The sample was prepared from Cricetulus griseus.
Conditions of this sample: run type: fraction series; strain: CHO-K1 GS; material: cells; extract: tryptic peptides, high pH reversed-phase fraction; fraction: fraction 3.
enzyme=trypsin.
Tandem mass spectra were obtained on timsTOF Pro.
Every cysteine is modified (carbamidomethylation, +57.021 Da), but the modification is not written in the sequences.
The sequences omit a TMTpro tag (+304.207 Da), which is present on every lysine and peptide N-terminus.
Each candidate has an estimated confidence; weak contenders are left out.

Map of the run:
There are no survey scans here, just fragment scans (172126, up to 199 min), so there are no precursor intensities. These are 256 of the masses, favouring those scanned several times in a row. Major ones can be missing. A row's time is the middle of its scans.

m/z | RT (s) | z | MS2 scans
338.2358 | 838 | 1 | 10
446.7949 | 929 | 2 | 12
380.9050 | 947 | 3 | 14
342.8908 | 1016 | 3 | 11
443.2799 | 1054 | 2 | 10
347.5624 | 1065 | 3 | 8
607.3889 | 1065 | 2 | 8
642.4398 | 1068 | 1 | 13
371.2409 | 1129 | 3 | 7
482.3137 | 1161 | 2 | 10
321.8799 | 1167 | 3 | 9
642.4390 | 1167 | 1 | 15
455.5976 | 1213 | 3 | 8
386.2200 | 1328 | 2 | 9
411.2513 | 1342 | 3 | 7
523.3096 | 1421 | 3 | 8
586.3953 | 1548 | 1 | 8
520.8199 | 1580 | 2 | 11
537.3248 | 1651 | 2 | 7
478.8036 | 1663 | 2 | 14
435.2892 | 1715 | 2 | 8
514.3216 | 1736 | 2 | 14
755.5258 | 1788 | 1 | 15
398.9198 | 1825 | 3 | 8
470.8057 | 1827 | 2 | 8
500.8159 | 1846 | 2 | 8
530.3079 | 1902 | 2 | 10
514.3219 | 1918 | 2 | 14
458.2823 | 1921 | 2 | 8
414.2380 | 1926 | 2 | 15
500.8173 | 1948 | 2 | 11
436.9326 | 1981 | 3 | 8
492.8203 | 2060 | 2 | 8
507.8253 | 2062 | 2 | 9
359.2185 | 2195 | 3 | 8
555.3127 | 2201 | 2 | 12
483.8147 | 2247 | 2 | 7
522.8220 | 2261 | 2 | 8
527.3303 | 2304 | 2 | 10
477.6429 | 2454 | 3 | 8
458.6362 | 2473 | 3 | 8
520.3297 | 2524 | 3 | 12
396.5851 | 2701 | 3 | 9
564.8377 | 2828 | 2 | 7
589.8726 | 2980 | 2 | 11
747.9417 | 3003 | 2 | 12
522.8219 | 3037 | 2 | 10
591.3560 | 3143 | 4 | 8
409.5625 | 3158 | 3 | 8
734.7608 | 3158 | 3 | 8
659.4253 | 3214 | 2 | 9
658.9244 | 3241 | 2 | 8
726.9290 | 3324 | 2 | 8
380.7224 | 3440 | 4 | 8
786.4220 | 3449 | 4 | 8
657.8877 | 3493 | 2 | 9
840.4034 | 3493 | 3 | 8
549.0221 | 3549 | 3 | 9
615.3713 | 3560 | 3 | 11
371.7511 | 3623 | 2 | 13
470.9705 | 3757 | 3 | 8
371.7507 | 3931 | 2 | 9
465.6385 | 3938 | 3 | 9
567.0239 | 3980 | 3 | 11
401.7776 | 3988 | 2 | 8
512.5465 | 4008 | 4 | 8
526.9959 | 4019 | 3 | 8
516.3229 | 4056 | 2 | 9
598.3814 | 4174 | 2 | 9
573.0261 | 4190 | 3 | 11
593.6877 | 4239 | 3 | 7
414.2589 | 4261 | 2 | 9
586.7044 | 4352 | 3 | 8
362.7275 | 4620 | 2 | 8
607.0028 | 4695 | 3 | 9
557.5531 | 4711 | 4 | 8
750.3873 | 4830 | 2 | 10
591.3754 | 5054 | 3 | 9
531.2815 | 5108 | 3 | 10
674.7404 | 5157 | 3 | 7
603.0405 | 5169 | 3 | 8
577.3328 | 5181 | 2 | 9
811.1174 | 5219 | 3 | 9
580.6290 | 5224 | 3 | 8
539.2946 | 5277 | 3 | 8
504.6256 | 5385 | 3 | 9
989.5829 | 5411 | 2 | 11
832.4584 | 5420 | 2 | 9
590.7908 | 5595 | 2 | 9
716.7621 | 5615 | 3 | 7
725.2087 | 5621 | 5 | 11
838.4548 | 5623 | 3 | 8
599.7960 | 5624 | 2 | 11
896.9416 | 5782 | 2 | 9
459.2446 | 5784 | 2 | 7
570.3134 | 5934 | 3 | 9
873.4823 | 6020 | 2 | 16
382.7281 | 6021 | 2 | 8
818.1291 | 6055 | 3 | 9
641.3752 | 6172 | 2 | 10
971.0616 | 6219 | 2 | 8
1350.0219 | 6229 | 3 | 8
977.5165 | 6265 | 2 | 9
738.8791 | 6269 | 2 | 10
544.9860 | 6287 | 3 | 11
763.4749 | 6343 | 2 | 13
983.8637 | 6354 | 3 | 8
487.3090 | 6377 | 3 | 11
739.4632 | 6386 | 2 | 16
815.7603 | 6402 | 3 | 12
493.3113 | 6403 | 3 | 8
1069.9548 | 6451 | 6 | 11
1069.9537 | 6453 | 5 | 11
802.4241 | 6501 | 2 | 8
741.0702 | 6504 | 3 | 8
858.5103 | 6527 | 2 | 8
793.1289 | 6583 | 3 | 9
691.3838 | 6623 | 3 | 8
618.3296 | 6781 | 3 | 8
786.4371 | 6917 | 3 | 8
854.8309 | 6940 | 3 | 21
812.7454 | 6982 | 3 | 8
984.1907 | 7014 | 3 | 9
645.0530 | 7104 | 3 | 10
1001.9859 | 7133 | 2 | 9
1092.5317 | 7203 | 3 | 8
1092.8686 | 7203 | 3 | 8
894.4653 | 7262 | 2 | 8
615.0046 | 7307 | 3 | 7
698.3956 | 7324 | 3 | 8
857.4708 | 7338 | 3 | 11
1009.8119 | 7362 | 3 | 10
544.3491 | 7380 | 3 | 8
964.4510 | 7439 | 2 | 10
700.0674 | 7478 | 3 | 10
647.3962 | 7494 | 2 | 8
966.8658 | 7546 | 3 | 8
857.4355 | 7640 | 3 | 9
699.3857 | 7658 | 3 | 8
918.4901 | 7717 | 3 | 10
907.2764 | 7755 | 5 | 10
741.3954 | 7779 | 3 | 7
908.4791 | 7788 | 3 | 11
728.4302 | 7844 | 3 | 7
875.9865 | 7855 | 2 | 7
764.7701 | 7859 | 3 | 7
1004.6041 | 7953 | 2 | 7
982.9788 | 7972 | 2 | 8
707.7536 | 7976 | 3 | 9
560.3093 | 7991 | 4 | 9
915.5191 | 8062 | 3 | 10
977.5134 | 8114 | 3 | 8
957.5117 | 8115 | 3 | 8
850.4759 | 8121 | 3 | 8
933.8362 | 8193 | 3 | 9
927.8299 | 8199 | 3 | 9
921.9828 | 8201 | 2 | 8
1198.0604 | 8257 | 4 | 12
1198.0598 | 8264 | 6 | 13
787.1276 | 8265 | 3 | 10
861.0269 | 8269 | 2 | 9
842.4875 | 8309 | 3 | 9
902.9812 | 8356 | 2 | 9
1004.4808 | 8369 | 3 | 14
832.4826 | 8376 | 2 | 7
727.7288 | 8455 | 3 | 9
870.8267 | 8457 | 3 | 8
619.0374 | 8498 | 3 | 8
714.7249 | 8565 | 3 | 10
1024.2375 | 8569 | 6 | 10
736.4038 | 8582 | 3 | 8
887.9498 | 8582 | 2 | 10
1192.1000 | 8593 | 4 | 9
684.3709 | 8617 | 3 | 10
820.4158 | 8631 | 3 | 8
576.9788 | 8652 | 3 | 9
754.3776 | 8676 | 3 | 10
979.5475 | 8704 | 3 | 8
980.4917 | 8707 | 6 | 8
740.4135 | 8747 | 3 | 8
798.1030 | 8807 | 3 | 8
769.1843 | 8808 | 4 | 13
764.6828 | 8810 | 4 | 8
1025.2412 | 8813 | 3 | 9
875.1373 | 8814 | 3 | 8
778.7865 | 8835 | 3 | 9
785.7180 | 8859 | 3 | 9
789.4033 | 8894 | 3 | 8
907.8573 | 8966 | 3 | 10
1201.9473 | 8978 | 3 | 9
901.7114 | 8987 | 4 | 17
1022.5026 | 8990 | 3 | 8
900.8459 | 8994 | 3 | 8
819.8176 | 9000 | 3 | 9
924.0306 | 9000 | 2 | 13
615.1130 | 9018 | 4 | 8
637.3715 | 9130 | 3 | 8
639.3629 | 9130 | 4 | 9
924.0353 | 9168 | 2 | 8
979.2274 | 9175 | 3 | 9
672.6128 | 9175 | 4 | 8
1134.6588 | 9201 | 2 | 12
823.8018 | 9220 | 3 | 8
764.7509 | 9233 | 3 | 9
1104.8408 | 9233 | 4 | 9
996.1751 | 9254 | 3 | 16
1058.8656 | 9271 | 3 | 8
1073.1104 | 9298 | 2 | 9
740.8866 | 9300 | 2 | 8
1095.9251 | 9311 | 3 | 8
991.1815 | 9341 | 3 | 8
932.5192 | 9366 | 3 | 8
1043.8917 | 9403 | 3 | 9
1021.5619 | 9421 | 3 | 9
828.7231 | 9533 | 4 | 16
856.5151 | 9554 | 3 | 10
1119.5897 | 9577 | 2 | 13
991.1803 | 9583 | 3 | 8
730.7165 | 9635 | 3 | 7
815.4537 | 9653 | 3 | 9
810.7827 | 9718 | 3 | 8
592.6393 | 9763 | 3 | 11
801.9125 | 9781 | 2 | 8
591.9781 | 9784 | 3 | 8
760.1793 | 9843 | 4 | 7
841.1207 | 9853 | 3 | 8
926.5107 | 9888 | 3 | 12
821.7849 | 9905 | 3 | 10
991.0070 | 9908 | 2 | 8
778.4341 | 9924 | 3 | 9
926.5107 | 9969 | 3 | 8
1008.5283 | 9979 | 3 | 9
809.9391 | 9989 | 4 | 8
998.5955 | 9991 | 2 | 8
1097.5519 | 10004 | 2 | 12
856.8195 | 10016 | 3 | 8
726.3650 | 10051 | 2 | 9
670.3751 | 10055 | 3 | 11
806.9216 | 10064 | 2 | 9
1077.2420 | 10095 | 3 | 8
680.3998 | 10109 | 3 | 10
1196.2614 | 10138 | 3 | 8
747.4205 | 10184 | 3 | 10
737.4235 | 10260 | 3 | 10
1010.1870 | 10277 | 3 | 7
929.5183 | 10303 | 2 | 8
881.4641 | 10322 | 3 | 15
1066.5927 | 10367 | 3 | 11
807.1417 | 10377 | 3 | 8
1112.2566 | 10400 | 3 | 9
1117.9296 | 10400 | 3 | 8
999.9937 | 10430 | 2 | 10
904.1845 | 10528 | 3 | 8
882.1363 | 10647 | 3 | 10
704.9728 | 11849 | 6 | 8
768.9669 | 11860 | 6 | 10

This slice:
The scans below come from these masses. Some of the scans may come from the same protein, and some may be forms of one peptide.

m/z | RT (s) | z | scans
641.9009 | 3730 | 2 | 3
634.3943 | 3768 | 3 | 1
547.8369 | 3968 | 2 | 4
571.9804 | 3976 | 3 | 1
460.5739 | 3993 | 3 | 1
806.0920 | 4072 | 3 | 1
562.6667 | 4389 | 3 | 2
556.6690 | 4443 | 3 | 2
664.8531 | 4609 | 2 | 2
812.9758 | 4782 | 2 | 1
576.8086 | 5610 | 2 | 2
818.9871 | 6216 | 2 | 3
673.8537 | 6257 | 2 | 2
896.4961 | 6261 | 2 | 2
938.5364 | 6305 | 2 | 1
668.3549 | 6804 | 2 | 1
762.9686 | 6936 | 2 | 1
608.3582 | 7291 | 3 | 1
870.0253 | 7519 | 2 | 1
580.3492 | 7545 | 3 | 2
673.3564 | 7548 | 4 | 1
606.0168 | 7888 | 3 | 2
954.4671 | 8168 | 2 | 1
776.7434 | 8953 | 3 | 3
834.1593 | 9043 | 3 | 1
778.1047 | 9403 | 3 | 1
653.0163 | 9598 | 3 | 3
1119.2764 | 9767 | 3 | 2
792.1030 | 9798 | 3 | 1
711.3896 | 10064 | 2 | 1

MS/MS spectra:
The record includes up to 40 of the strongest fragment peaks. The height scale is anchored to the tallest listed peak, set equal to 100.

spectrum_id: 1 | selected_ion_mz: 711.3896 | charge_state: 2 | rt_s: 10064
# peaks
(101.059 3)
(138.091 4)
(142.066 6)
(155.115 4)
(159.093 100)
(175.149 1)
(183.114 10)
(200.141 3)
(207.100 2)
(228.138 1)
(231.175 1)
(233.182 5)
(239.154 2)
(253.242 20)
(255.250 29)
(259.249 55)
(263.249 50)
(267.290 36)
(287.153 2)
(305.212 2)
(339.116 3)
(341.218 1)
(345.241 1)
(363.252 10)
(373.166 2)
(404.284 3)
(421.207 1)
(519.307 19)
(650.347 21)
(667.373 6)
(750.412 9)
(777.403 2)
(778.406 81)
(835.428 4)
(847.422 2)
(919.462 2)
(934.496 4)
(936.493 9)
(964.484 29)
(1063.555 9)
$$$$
Marked peaks: 404.284: b1 | 519.307: b2 | 650.347: b3 | 778.406: b4 | 964.484: b5 | 1063.555: b6 | 341.218: y3-H2O | 750.412: a4 | 936.493: a5 | 159.093: Imm-W | 305.212: tag ion
Putative peptide: VDMQWVQVL
Est. probability: 98%

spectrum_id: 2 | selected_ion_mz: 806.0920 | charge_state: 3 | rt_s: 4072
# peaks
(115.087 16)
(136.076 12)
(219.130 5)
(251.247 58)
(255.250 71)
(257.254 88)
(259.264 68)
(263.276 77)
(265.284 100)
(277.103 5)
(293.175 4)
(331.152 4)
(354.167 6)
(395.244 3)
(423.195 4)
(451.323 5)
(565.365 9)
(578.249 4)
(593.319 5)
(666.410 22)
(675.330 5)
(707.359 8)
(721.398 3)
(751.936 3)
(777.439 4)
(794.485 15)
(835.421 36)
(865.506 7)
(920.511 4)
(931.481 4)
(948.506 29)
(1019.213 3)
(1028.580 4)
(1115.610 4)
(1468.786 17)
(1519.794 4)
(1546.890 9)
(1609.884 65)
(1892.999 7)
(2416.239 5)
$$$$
Marked peaks: 451.323: y1 | 565.365: y2 | 666.410: y3 | 794.485: y4 | 865.506: y5 | 1028.580: y6 | 1115.610: y7 | 1468.786: y10 | 593.319: b3 | 707.359: b4 | 835.421: b5 | 948.506: b6 | 777.439: y4-NH3 | 1892.999: y14-H2O | 931.481: b6-NH3 | 920.511: a6 | 136.076: Imm-Y
Putative peptide: NSSNQIPQQSYAQTNK
Est. probability: 99%

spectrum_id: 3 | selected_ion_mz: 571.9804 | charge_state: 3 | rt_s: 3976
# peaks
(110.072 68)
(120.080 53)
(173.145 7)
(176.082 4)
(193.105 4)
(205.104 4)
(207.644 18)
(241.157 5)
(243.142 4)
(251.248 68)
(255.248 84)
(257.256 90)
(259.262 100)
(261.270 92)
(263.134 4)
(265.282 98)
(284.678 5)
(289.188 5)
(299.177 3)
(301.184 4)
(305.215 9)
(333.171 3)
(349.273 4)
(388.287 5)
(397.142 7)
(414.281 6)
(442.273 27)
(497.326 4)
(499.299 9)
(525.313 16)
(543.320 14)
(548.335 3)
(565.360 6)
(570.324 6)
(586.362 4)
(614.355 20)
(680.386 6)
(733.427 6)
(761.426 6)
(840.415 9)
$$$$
Marked peaks: 565.360: y2 | 680.386: y3 | 840.415: y4 | 442.273: b1 | 543.320: b2 | 614.355: b3 | 761.426: b4 | 548.335: y2-NH3 | 525.313: b2-H2O | 414.281: a1 | 586.362: a3 | 733.427: a4 | 110.072: Imm-H | 120.080: Imm-F | 305.215: tag ion
Putative peptide: HTAFICDKN
Est. probability: 99%

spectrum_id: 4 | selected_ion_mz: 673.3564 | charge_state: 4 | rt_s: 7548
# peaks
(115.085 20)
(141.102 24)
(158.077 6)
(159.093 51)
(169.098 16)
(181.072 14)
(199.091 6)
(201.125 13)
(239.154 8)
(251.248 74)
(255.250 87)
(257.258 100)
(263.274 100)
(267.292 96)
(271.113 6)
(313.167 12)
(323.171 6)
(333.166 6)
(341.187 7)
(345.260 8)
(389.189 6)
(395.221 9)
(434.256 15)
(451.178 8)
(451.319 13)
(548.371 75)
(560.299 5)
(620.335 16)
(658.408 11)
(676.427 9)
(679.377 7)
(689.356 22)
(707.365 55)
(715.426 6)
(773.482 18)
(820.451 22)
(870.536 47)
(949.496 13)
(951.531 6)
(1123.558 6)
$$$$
Marked peaks: 451.319: y1 | 548.371: y2 | 676.427: y3 | 773.482: y4 | 870.536: y5 | 434.256: b1 | 620.335: b2 | 707.365: b3 | 820.451: b4 | 949.496: b5 | 1123.558: b7 | 689.356: b3-H2O | 679.377: a3 | 323.171: int(PPQ) | 159.093: Imm-W
Putative peptide: EWSLESSPAQNWTPPQPK
Est. probability: 99%

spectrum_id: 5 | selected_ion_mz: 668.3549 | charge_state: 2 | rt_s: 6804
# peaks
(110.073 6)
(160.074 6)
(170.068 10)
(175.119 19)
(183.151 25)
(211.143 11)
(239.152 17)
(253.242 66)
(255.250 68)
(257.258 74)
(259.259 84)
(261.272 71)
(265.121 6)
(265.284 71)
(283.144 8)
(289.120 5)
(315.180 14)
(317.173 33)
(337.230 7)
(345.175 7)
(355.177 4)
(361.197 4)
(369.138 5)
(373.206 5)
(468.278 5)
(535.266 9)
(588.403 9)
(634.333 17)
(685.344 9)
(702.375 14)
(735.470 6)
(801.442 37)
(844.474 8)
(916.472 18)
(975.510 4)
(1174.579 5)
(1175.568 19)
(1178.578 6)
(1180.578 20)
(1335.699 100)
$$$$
Marked peaks: 175.119: y1 | 361.197: y2 | 702.375: y5 | 801.442: y6 | 916.472: y7 | 535.266: b2 | 634.333: b3 | 844.474: b5 | 975.510: b6 | 685.344: y5-NH3 | 1335.699: parent
Putative peptide: DDVPLMWR
Est. probability: 99%

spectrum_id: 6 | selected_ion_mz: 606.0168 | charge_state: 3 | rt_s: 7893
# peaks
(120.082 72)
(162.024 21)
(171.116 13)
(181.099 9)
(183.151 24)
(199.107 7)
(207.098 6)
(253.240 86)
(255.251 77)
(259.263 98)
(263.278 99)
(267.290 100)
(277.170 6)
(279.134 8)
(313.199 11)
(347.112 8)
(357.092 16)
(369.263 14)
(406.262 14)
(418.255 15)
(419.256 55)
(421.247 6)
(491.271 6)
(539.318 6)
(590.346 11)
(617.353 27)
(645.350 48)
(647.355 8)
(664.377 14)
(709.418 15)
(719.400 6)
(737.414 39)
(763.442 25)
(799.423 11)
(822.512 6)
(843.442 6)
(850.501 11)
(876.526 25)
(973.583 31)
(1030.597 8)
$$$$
Marked peaks: 664.377: y5 | 763.442: y6 | 876.526: y7 | 973.583: y8 | 419.256: b2 | 645.350: b4 | 843.442: b6 | 647.355: y5-NH3 | 617.353: a4 | 539.318: int(PLVQT) | 120.082: Imm-F
Putative peptide: GGPEPTPLVQTFLR
Est. probability: 90%

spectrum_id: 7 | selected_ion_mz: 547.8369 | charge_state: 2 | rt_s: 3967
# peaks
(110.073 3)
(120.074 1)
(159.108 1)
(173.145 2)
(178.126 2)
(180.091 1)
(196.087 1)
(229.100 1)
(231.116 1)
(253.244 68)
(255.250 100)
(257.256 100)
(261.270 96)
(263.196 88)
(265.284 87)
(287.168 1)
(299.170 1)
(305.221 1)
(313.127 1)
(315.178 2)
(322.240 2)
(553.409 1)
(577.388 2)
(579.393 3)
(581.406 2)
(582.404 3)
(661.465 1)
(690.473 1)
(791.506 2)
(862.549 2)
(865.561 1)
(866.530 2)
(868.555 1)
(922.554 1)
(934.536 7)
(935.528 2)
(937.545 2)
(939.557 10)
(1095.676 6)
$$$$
Marked peaks: nothing assigned
Putative peptide: no reliable match

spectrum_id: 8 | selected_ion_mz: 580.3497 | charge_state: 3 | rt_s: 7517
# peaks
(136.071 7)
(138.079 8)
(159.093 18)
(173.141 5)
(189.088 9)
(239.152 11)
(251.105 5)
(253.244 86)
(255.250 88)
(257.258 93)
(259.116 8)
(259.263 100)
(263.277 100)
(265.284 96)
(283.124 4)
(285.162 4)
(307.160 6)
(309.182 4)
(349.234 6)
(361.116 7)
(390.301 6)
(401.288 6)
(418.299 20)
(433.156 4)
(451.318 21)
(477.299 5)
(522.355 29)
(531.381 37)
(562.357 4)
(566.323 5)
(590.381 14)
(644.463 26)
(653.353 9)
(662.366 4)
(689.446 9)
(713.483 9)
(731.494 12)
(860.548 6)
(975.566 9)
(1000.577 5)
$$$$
Marked peaks: 451.318: y1 | 522.355: y2 | 418.299: b1 | 531.381: b2 | 644.463: b3 | 731.494: b4 | 860.548: b5 | 975.566: b6 | 713.483: b4-H2O | 390.301: a1
Putative peptide: LLLSEDEIAK
Est. probability: 99%

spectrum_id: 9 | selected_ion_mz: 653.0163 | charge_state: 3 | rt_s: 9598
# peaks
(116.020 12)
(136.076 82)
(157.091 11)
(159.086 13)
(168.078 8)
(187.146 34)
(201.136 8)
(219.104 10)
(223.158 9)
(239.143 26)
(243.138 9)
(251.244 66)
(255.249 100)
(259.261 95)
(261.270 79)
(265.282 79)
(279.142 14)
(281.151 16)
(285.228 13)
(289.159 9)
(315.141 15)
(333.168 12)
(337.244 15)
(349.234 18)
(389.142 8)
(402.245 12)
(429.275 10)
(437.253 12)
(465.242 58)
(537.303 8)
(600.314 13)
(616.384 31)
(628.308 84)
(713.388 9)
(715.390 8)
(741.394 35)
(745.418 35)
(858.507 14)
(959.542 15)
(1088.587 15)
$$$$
Marked peaks: 289.159: y2 | 402.245: y3 | 616.384: y5 | 745.418: y6 | 858.507: y7 | 959.542: y8 | 1088.587: y9 | 465.242: b1 | 628.308: b2 | 741.394: b3 | 437.253: a1 | 600.314: a2 | 713.388: a3 | 136.076: Imm-Y
Putative peptide: CYLQETLETIINR
Est. probability: 99%

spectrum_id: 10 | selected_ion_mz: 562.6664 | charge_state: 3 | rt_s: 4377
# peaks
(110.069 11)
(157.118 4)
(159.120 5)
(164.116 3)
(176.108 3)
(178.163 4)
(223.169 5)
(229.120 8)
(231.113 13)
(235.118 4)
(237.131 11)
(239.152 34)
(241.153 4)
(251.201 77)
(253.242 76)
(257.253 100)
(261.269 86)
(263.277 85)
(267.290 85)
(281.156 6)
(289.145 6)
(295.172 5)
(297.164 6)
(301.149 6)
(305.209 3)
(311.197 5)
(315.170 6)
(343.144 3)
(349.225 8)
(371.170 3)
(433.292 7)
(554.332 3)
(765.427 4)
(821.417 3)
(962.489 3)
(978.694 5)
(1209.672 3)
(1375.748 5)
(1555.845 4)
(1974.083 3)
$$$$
Marked peaks: 821.417: y6 | 433.292: b2^2+
Putative peptide: QKIEQEFR
Est. probability: 60%
Close rivals: something else 40%

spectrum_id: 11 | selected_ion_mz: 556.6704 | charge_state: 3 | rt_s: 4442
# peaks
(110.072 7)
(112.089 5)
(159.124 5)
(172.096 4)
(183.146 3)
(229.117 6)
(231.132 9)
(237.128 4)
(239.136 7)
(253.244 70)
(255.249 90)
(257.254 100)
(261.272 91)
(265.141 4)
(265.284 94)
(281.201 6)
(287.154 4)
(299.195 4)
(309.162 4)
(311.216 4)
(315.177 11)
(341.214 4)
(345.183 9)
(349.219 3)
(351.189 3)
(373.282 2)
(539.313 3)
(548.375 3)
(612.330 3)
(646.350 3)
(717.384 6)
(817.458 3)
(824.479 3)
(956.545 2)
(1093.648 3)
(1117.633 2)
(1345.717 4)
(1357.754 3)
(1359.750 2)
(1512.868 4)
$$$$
Marked peaks: 646.350: y6 | 717.384: y7
Putative peptide: DKVATLAEGR
Est. probability: 60%
Close rivals: something else 40%

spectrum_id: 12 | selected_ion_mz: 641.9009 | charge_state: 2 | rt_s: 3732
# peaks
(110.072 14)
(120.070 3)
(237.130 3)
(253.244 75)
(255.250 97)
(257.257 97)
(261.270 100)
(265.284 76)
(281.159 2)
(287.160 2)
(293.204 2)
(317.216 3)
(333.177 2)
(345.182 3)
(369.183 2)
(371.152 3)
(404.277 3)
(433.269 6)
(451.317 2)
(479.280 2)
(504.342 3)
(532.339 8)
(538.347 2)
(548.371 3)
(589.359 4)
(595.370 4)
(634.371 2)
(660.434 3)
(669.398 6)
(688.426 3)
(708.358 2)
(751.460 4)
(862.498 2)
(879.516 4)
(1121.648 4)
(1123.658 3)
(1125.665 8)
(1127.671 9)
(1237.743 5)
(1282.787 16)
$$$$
Marked peaks: 451.317: y1 | 538.347: y2 | 595.370: y3 | 751.460: y5 | 879.516: y6 | 404.277: b1 | 532.339: b2 | 589.359: b3 | 688.426: b4 | 862.498: y6-NH3 | 504.342: a2 | 660.434: a4 | 1282.787: parent
Putative peptide: VQGVGSK
Est. probability: 90%

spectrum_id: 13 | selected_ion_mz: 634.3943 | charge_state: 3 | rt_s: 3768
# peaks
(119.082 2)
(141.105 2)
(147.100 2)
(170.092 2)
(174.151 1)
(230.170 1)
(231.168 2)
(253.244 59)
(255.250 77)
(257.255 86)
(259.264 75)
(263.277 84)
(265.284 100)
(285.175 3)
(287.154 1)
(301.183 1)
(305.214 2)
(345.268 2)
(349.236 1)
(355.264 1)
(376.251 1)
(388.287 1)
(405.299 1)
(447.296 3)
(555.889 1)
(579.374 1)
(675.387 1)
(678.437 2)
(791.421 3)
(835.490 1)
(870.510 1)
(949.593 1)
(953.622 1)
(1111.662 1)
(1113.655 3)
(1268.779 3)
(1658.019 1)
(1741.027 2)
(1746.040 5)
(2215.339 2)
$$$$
Marked peaks: 579.374: y2 | 678.437: y3 | 555.889: y4^2+ | 376.251: b1 | 447.296: b2 | 791.421: b6 | 305.214: tag ion
Putative peptide: AAAASDKVQK
Est. probability: 90%

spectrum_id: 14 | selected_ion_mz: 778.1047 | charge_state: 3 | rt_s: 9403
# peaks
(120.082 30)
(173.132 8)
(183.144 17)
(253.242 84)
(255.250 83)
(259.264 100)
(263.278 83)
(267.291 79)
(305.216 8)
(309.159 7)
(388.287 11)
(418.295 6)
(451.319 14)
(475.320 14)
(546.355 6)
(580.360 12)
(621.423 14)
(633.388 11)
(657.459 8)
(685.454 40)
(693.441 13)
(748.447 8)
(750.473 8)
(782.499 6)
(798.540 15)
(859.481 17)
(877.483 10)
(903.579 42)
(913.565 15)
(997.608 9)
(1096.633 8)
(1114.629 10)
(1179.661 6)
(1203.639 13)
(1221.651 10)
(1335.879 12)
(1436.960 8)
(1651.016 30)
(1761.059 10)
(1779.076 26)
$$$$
Marked peaks: 451.319: y1 | 621.423: y3 | 750.473: y4 | 418.295: b1 | 546.355: b2 | 633.388: b3 | 859.481: b5 | 1221.651: b8 | 1203.639: b8-H2O | 120.082: Imm-F | 305.216: tag ion
Putative peptide: LQSPEFQSLFTEGLK
Est. probability: 90%
Probable second peptide in the scan: IGPILDNSTLQSEVKPILEK/4 at m/z 777.47, with 475.320: b2 | 580.360: y2 | 685.454: b4 | 693.441: y3 | 798.540: b5 | 903.579: y5 | 913.565: b6 | 1335.879: y6 | 1651.016: y9 | 1779.076: y10

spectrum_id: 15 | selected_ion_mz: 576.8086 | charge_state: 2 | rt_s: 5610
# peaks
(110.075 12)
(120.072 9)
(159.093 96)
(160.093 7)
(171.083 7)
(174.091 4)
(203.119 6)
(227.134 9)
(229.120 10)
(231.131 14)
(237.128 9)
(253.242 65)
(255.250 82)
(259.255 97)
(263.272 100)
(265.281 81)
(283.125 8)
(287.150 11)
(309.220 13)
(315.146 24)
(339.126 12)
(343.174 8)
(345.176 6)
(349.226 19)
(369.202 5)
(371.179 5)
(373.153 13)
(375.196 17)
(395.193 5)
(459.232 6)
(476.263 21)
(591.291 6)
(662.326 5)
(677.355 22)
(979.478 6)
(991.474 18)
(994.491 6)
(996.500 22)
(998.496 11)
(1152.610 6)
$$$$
Marked peaks: 476.263: y4 | 591.291: y5 | 662.326: y6 | 677.355: b3 | 459.232: y4-NH3 | 287.150: y5-H2O^2+ | 1152.610: parent | 159.093: Imm-W
Putative peptide: WADVMAR
Est. probability: 98%

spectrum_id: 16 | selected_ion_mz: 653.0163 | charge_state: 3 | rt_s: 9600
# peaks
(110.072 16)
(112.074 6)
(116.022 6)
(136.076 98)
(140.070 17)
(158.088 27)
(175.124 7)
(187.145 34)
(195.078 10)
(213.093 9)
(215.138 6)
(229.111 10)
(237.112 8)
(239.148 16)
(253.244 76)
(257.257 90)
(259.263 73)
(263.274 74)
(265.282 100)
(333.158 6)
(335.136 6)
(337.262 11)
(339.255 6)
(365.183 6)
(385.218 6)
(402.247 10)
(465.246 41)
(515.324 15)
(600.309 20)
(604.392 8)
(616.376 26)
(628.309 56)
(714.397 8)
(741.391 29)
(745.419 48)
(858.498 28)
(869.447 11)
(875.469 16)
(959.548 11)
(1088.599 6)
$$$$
The same precursor as scan 9 and at about the same time. Shared peaks include scan 9's b2, b3, y3, y5, y6, y7, y8 and y9.
Marked peaks: 402.247: y3 | 515.324: y4 | 616.376: y5 | 745.419: y6 | 858.498: y7 | 959.548: y8 | 1088.599: y9 | 465.246: b1 | 628.309: b2 | 741.391: b3 | 869.447: b4 | 385.218: y3-NH3 | 600.309: a2 | 136.076: Imm-Y
Putative peptide: CYLQETLETIINR
Est. probability: 99%

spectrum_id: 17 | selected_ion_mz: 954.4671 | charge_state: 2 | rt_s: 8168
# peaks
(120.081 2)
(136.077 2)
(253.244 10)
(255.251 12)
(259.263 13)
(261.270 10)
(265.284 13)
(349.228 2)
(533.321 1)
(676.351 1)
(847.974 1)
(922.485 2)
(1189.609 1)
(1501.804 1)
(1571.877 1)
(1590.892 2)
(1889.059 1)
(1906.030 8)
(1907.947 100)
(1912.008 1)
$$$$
Marked peaks: 533.321: b2 | 120.081: Imm-F | 136.077: Imm-Y
Putative peptide: LDGCTAFALMYEGR
Est. probability: 60%
Close rivals: something else 40%

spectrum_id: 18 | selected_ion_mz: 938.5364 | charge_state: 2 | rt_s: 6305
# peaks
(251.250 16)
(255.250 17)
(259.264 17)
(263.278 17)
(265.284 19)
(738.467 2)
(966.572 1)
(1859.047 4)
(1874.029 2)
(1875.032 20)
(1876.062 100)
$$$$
Marked peaks: 738.467: y4 | 966.572: y6 | 1876.062: parent
Putative peptide: TYNNLDISVTK
Est. probability: 60%
Close rivals: something else 40%

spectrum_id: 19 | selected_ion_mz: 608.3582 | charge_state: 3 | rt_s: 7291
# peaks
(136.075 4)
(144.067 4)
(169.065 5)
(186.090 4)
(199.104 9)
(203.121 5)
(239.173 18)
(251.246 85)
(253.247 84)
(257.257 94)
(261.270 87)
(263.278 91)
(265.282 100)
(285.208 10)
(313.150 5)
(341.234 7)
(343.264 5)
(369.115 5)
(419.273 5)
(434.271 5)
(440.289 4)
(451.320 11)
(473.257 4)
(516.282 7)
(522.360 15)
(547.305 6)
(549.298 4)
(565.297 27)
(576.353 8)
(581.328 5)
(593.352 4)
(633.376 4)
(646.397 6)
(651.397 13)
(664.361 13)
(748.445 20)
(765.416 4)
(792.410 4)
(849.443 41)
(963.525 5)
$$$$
Marked peaks: 451.320: y1 | 522.360: y2 | 651.397: y3 | 748.445: y4 | 565.297: b2 | 664.361: b3 | 792.410: b4 | 849.443: b5
Putative peptide: EMVQGLLPEAK
Est. probability: 99%

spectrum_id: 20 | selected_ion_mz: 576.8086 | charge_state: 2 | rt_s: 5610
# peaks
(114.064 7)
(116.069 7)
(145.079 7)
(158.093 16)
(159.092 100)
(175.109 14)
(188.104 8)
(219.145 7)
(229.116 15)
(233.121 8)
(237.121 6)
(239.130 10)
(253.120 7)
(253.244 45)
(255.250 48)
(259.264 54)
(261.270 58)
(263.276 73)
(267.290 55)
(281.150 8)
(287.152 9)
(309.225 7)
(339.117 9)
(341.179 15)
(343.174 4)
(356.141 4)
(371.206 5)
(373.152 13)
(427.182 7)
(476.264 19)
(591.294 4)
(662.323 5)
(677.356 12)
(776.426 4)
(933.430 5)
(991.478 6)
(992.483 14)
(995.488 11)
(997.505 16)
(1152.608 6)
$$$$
Same precursor as scan 15 and at about the same time. The peaks in common include that scan's b3, y4, y5 and y6.
Marked peaks: 476.264: y4 | 591.294: y5 | 662.323: y6 | 677.356: b3 | 776.426: b4 | 158.093: y1-NH3 | 1152.608: parent | 159.092: Imm-W
Putative peptide: WADVMAR
Est. probability: 99%

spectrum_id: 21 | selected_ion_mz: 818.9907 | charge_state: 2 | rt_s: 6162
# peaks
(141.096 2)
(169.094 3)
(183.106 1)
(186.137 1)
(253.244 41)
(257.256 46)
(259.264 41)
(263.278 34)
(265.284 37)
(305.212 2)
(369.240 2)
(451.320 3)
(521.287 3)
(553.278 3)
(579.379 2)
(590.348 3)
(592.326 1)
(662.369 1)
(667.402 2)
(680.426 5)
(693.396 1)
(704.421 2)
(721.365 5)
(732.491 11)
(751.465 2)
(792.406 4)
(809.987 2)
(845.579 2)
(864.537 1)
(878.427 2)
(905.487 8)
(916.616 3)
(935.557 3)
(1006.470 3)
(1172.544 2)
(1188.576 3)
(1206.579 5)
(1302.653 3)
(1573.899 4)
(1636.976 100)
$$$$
Marked peaks: 451.320: y1 | 732.491: y4 | 845.579: y5 | 916.616: y6 | 521.287: b2 | 592.326: b3 | 721.365: b4 | 792.406: b5 | 905.487: b6 | 809.987: parent-H2O^2+ | 1636.976: parent | 305.212: tag ion
Putative peptide: TDAEALPALK
Est. probability: 90%

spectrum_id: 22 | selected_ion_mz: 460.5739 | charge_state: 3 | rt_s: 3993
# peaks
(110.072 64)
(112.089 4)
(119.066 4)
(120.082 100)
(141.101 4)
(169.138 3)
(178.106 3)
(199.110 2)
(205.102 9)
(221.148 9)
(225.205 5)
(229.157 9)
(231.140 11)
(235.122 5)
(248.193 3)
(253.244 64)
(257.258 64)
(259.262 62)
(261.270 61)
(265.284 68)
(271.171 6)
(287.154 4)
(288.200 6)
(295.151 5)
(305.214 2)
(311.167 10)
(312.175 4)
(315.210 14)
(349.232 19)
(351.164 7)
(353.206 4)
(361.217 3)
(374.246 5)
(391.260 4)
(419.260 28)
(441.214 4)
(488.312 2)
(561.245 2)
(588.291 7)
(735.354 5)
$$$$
Marked peaks: 312.175: y2 | 441.214: y3 | 588.291: y4 | 735.354: y5 | 419.260: b1 | 295.151: y2-NH3 | 391.260: a1 | 488.312: a2 | 561.245: int(FFEH) | 110.072: Imm-H | 120.082: Imm-F | 305.214: tag ion
Putative peptide: NPEFFEHR
Est. probability: 98%

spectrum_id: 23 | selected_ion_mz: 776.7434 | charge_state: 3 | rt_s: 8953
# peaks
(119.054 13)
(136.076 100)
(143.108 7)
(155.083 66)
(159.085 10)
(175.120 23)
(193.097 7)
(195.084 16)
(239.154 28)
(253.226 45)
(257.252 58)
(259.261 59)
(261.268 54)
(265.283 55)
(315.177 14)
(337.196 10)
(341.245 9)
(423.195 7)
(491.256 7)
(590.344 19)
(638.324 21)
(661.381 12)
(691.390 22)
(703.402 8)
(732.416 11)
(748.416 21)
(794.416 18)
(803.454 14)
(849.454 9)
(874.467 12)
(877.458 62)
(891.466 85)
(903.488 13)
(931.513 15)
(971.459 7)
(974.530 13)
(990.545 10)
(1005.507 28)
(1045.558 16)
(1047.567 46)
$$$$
Marked peaks: 175.120: y1 | 491.256: y4 | 638.324: y5 | 794.416: y7 | 891.466: y8 | 1005.507: y9 | 590.344: b3 | 691.390: b4 | 748.416: b5 | 877.458: b6 | 990.545: b7 | 1047.567: b8 | 155.083: int(PG) | 136.076: Imm-Y
Putative peptide: DGLTGELGYLNPGVFTQSR
Est. probability: 99%

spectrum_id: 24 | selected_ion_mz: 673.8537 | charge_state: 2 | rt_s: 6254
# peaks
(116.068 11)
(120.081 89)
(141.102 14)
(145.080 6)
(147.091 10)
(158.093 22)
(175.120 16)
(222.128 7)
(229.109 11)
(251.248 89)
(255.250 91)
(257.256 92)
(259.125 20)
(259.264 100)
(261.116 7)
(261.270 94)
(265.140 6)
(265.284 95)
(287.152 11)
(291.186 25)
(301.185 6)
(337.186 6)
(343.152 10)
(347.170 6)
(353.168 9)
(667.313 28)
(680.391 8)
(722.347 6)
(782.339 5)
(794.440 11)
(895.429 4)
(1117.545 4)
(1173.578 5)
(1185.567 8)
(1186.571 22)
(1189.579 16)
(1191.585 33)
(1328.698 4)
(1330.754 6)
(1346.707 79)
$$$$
Marked peaks: 175.120: y1 | 667.313: y6 | 782.339: y7 | 895.429: y8 | 680.391: b3 | 794.440: b4 | 158.093: y1-NH3 | 1346.707: parent | 120.081: Imm-F
Putative peptide: FLDNFSSGR
Est. probability: 99%

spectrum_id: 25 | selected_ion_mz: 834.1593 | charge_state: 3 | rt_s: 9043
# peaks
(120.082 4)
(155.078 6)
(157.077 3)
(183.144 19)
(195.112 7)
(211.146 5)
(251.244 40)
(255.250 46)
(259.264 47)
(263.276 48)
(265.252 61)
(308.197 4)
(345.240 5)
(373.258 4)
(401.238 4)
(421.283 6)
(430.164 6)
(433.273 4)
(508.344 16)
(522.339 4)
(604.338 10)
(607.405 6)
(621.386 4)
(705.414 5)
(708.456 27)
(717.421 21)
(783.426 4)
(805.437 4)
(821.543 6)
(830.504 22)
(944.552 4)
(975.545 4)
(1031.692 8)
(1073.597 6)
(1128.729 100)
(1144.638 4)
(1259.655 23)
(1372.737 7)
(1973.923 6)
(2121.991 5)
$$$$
Marked peaks: 508.344: y2 | 607.405: y3 | 708.456: y4 | 821.543: y5 | 1128.729: y8 | 433.273: b1 | 604.338: b3 | 717.421: b4 | 830.504: b5 | 944.552: b6 | 1073.597: b7 | 1144.638: b8 | 1259.655: b9 | 1372.737: b10 | 195.112: int(PP) | 211.146: int(IP) | 308.197: int(IPP) | 421.283: int(IPPL)
Putative peptide: QGNIINEADIPPLITVGK
Est. probability: 99%

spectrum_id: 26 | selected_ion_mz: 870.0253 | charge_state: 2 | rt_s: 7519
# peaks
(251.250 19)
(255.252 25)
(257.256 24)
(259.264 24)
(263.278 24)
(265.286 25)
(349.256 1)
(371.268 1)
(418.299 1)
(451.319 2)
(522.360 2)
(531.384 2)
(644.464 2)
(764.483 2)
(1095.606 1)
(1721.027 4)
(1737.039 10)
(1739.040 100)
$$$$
The same neutral mass as scan 8, at another charge and at about the same time. The peaks in common include scan 8's b1, b2, b3, y1 and y2.
Marked peaks: 451.319: y1 | 522.360: y2 | 764.483: y4 | 1095.606: y7 | 418.299: b1 | 531.384: b2 | 644.464: b3 | 1739.040: parent
Putative peptide: LLLSEDEIAK
Est. probability: 90%

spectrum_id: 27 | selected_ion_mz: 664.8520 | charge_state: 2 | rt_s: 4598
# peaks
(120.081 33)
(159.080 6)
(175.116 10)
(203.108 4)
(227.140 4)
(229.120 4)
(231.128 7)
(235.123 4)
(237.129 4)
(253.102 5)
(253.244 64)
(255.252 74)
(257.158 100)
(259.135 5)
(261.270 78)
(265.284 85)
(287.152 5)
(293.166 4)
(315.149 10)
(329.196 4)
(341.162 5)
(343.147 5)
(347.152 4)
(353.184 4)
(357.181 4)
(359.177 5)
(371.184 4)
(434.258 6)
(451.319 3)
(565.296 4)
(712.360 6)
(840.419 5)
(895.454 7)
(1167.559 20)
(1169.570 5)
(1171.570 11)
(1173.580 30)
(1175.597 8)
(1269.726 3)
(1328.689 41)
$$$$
Marked peaks: 175.116: y1 | 895.454: y8 | 434.258: b1 | 565.296: b2 | 712.360: b3 | 840.419: b4 | 257.158: y2-NH3 | 1328.689: parent | 120.081: Imm-F
Putative peptide: EMFQSAGVR
Est. probability: 99%

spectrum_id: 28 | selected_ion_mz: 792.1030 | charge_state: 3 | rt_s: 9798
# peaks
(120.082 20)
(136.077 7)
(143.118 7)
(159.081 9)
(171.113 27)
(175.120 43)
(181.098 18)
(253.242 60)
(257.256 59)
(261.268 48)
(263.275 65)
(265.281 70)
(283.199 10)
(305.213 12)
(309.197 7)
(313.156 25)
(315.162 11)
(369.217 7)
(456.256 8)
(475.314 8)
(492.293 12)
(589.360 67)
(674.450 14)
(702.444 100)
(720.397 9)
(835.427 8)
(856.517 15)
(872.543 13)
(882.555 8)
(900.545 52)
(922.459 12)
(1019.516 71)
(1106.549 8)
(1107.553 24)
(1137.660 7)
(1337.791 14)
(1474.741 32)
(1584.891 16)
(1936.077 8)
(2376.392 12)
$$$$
Marked peaks: 175.120: y1 | 492.293: y4 | 720.397: y6 | 835.427: y7 | 922.459: y8 | 1019.516: y9 | 1106.549: y10 | 1474.741: y14 | 475.314: b2 | 589.360: b3 | 702.444: b4 | 900.545: b6 | 1137.660: b9-H2O | 1337.791: b11-H2O | 674.450: a4 | 872.543: a6 | 143.118: int(GL-CO) | 171.113: int(GL) | 120.082: Imm-F | 305.213: tag ion
Putative peptide: GINLPTPTGLSPSDLDAFVR
Est. probability: 99%

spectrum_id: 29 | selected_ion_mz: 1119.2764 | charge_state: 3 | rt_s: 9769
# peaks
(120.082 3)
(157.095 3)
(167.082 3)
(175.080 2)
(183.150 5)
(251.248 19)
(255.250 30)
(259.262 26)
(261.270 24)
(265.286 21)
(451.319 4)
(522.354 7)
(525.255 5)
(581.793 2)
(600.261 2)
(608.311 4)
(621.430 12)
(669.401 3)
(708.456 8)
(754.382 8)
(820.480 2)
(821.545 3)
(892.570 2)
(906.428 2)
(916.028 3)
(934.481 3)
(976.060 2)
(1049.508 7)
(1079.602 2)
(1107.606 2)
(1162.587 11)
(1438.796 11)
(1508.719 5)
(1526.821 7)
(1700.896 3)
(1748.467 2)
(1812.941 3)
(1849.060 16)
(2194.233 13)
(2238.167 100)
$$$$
Marked peaks: 451.319: y1 | 522.354: y2 | 621.430: y3 | 708.456: y4 | 821.545: y5 | 892.570: y6 | 1438.796: y12 | 1849.060: y16 | 2194.233: y19 | 608.311: b3 | 934.481: b6 | 1049.508: b7 | 1162.587: b8 | 916.028: y16-H2O^2+ | 1700.896: b13-NH3 | 1812.941: b14-H2O | 120.082: Imm-F
Putative peptide: TSDPTQDLPFTPLLSPSSSTSALSVAK
Est. probability: 90%

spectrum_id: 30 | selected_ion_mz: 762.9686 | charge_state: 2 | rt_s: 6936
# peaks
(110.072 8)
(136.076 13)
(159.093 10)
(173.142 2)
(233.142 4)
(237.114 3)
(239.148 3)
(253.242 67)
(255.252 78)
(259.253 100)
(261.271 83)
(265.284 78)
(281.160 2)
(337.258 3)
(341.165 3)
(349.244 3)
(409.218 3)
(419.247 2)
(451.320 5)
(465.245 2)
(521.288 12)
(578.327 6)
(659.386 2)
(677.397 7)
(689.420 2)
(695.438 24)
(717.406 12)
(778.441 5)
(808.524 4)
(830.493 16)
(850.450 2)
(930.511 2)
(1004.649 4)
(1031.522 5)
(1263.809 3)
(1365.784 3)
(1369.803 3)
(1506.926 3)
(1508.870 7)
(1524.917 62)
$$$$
Marked peaks: 451.320: y1 | 695.438: y3 | 808.524: y4 | 1004.649: y6 | 521.288: b2 | 717.406: b4 | 830.493: b5 | 1524.917: parent
Putative peptide: TDPVIPFK
Est. probability: 90%

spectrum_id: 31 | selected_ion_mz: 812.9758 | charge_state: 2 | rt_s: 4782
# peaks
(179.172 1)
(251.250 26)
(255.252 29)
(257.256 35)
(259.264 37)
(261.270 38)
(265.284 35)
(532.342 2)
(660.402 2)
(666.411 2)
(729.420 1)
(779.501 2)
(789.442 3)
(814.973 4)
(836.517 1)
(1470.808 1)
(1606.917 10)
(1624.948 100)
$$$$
Marked peaks: 666.411: y3 | 779.501: y4 | 836.517: y5 | 532.342: b2 | 660.402: b3 | 789.442: b4 | 1624.948: parent
Putative peptide: NLQEGLQSK
Est. probability: 90%

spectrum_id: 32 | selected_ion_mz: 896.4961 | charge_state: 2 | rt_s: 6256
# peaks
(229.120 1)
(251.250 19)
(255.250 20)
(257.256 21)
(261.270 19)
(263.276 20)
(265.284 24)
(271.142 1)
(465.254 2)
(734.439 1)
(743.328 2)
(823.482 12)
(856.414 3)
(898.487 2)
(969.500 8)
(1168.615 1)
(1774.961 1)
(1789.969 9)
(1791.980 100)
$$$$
Marked peaks: 823.482: y5 | 743.328: b3 | 856.414: b4 | 969.500: b5 | 1791.980: parent
Putative peptide: CYDLIPTSSK
Est. probability: 90%

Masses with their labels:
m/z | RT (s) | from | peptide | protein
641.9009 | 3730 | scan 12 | VQGVGSK | Arfgap1
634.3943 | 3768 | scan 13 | AAAASDKVQK | Ggcx
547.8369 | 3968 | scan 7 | unknown | -
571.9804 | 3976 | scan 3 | HTAFICDKN | Ppcs
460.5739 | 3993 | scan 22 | NPEFFEHR | Bifunctional 3'-phosphoadenosine 5'-phosphosulfate synthase 1 (A0A8C2MWZ9)
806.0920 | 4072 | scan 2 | NSSNQIPQQSYAQTNK | Poly(A) RNA polymerase, mitochondrial (A0A8C2MDN0)
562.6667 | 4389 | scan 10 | QKIEQEFR (uncertain) | Ints11, if the peptide is right
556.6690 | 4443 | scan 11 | DKVATLAEGR (uncertain) | Arfgap1, if the peptide is right
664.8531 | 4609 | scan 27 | EMFQSAGVR | Trnt1
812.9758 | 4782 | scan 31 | NLQEGLQSK | Tanc1
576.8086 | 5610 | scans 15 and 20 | WADVMAR | Ppcs
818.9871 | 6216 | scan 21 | TDAEALPALK | Bifunctional 3'-phosphoadenosine 5'-phosphosulfate synthase 1 (A0A8C2MWZ9)
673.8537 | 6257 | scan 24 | FLDNFSSGR | Ppcs
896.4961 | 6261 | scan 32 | CYDLIPTSSK | Prkag1
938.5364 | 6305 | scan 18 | TYNNLDISVTK (uncertain) | Prkag1, if the peptide is right
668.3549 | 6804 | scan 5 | DDVPLMWR | Bifunctional 3'-phosphoadenosine 5'-phosphosulfate synthase 1 (A0A8C2MWZ9)
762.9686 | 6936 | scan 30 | TDPVIPFK | Poly(A) RNA polymerase, mitochondrial (A0A8C2MDN0)
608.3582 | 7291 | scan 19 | EMVQGLLPEAK | Ints11
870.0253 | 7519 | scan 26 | LLLSEDEIAK | Ppcs
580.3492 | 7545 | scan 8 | LLLSEDEIAK | Ppcs
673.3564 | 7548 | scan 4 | EWSLESSPAQNWTPPQPK | Arfgap1
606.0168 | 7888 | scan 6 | GGPEPTPLVQTFLR | Ggcx
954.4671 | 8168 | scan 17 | LDGCTAFALMYEGR (uncertain) | Bifunctional 3'-phosphoadenosine 5'-phosphosulfate synthase 1 (A0A8C2MWZ9), if the peptide is right
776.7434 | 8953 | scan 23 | DGLTGELGYLNPGVFTQSR | Ggcx
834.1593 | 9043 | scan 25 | QGNIINEADIPPLITVGK | Coiled-coil and C2 domain-containing protein 1A (A0A061I841)
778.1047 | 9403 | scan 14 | LQSPEFQSLFTEGLK | Trnt1
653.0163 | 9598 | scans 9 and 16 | CYLQETLETIINR | Prkag1
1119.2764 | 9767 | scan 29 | TSDPTQDLPFTPLLSPSSSTSALSVAK | Tanc1
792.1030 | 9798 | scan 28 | GINLPTPTGLSPSDLDAFVR | Coiled-coil and C2 domain-containing protein 1A (A0A061I841)
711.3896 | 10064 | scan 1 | VDMQWVQVL | Bifunctional 3'-phosphoadenosine 5'-phosphosulfate synthase 1 (A0A8C2MWZ9)

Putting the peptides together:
- Scans 1, 5, 21 and 22: 4 peptides of Bifunctional 3'-phosphoadenosine 5'-phosphosulfate synthase 1 (LOC118238042, A0A8C2MWZ9). These scans cover residues 249-258, 262-270, 340-347 and 461-468 of its 624 residues. Scan 17 may belong here too.
- Scans 2 and 30: 2 peptides of Poly(A) RNA polymerase, mitochondrial (LOC100759832, A0A8C2MDN0). These scans cover residues 138-145 and 155-170 of its 584 residues.
- Scans 3, 8, 15, 20, 24 and 26: 4 peptides of Phosphopantothenate--cysteine ligase (Ppcs, G3IEX5). These scans cover residues 19-25, 56-64, 278-287 and 303-311 of its 311 residues.
- Scans 4 and 12: 2 peptides of ADP-ribosylation factor GTPase-activating protein 1 (Arfgap1, A0A9J7JU57). These scans cover residues 249-266 and 405-411 of its 541 residues. Scan 11 may belong here too.
- Scans 6, 13 and 23: 3 peptides of Vitamin K-dependent gamma-carboxylase (Ggcx, G3HPZ1). These scans cover residues 10-19, 417-435 and 648-661 of its 758 residues.
- Scans 9, 16 and 32: 2 peptides of 5'-AMP-activated protein kinase subunit gamma-1 (Prkag1, G3I6J0). These scans cover residues 37-46 and 278-290 of its 330 residues. Scan 18 may belong here too.
- Scans 14 and 27: 2 peptides of CCA tRNA nucleotidyltransferase 1, mitochondrial (Trnt1, G3H337). These scans cover residues 32-46 and 91-99 of its 434 residues.
- Scans 25 and 28: 2 peptides of Coiled-coil and C2 domain-containing protein 1A (H671_3g9836, A0A061I841). These scans cover residues 181-198 and 664-683 of its 950 residues.
- Scans 29 and 31: 2 peptides of Protein TANC2 (Tanc1, G3H8L1). These scans cover residues 450-476 and 1489-1497 of its 1858 residues.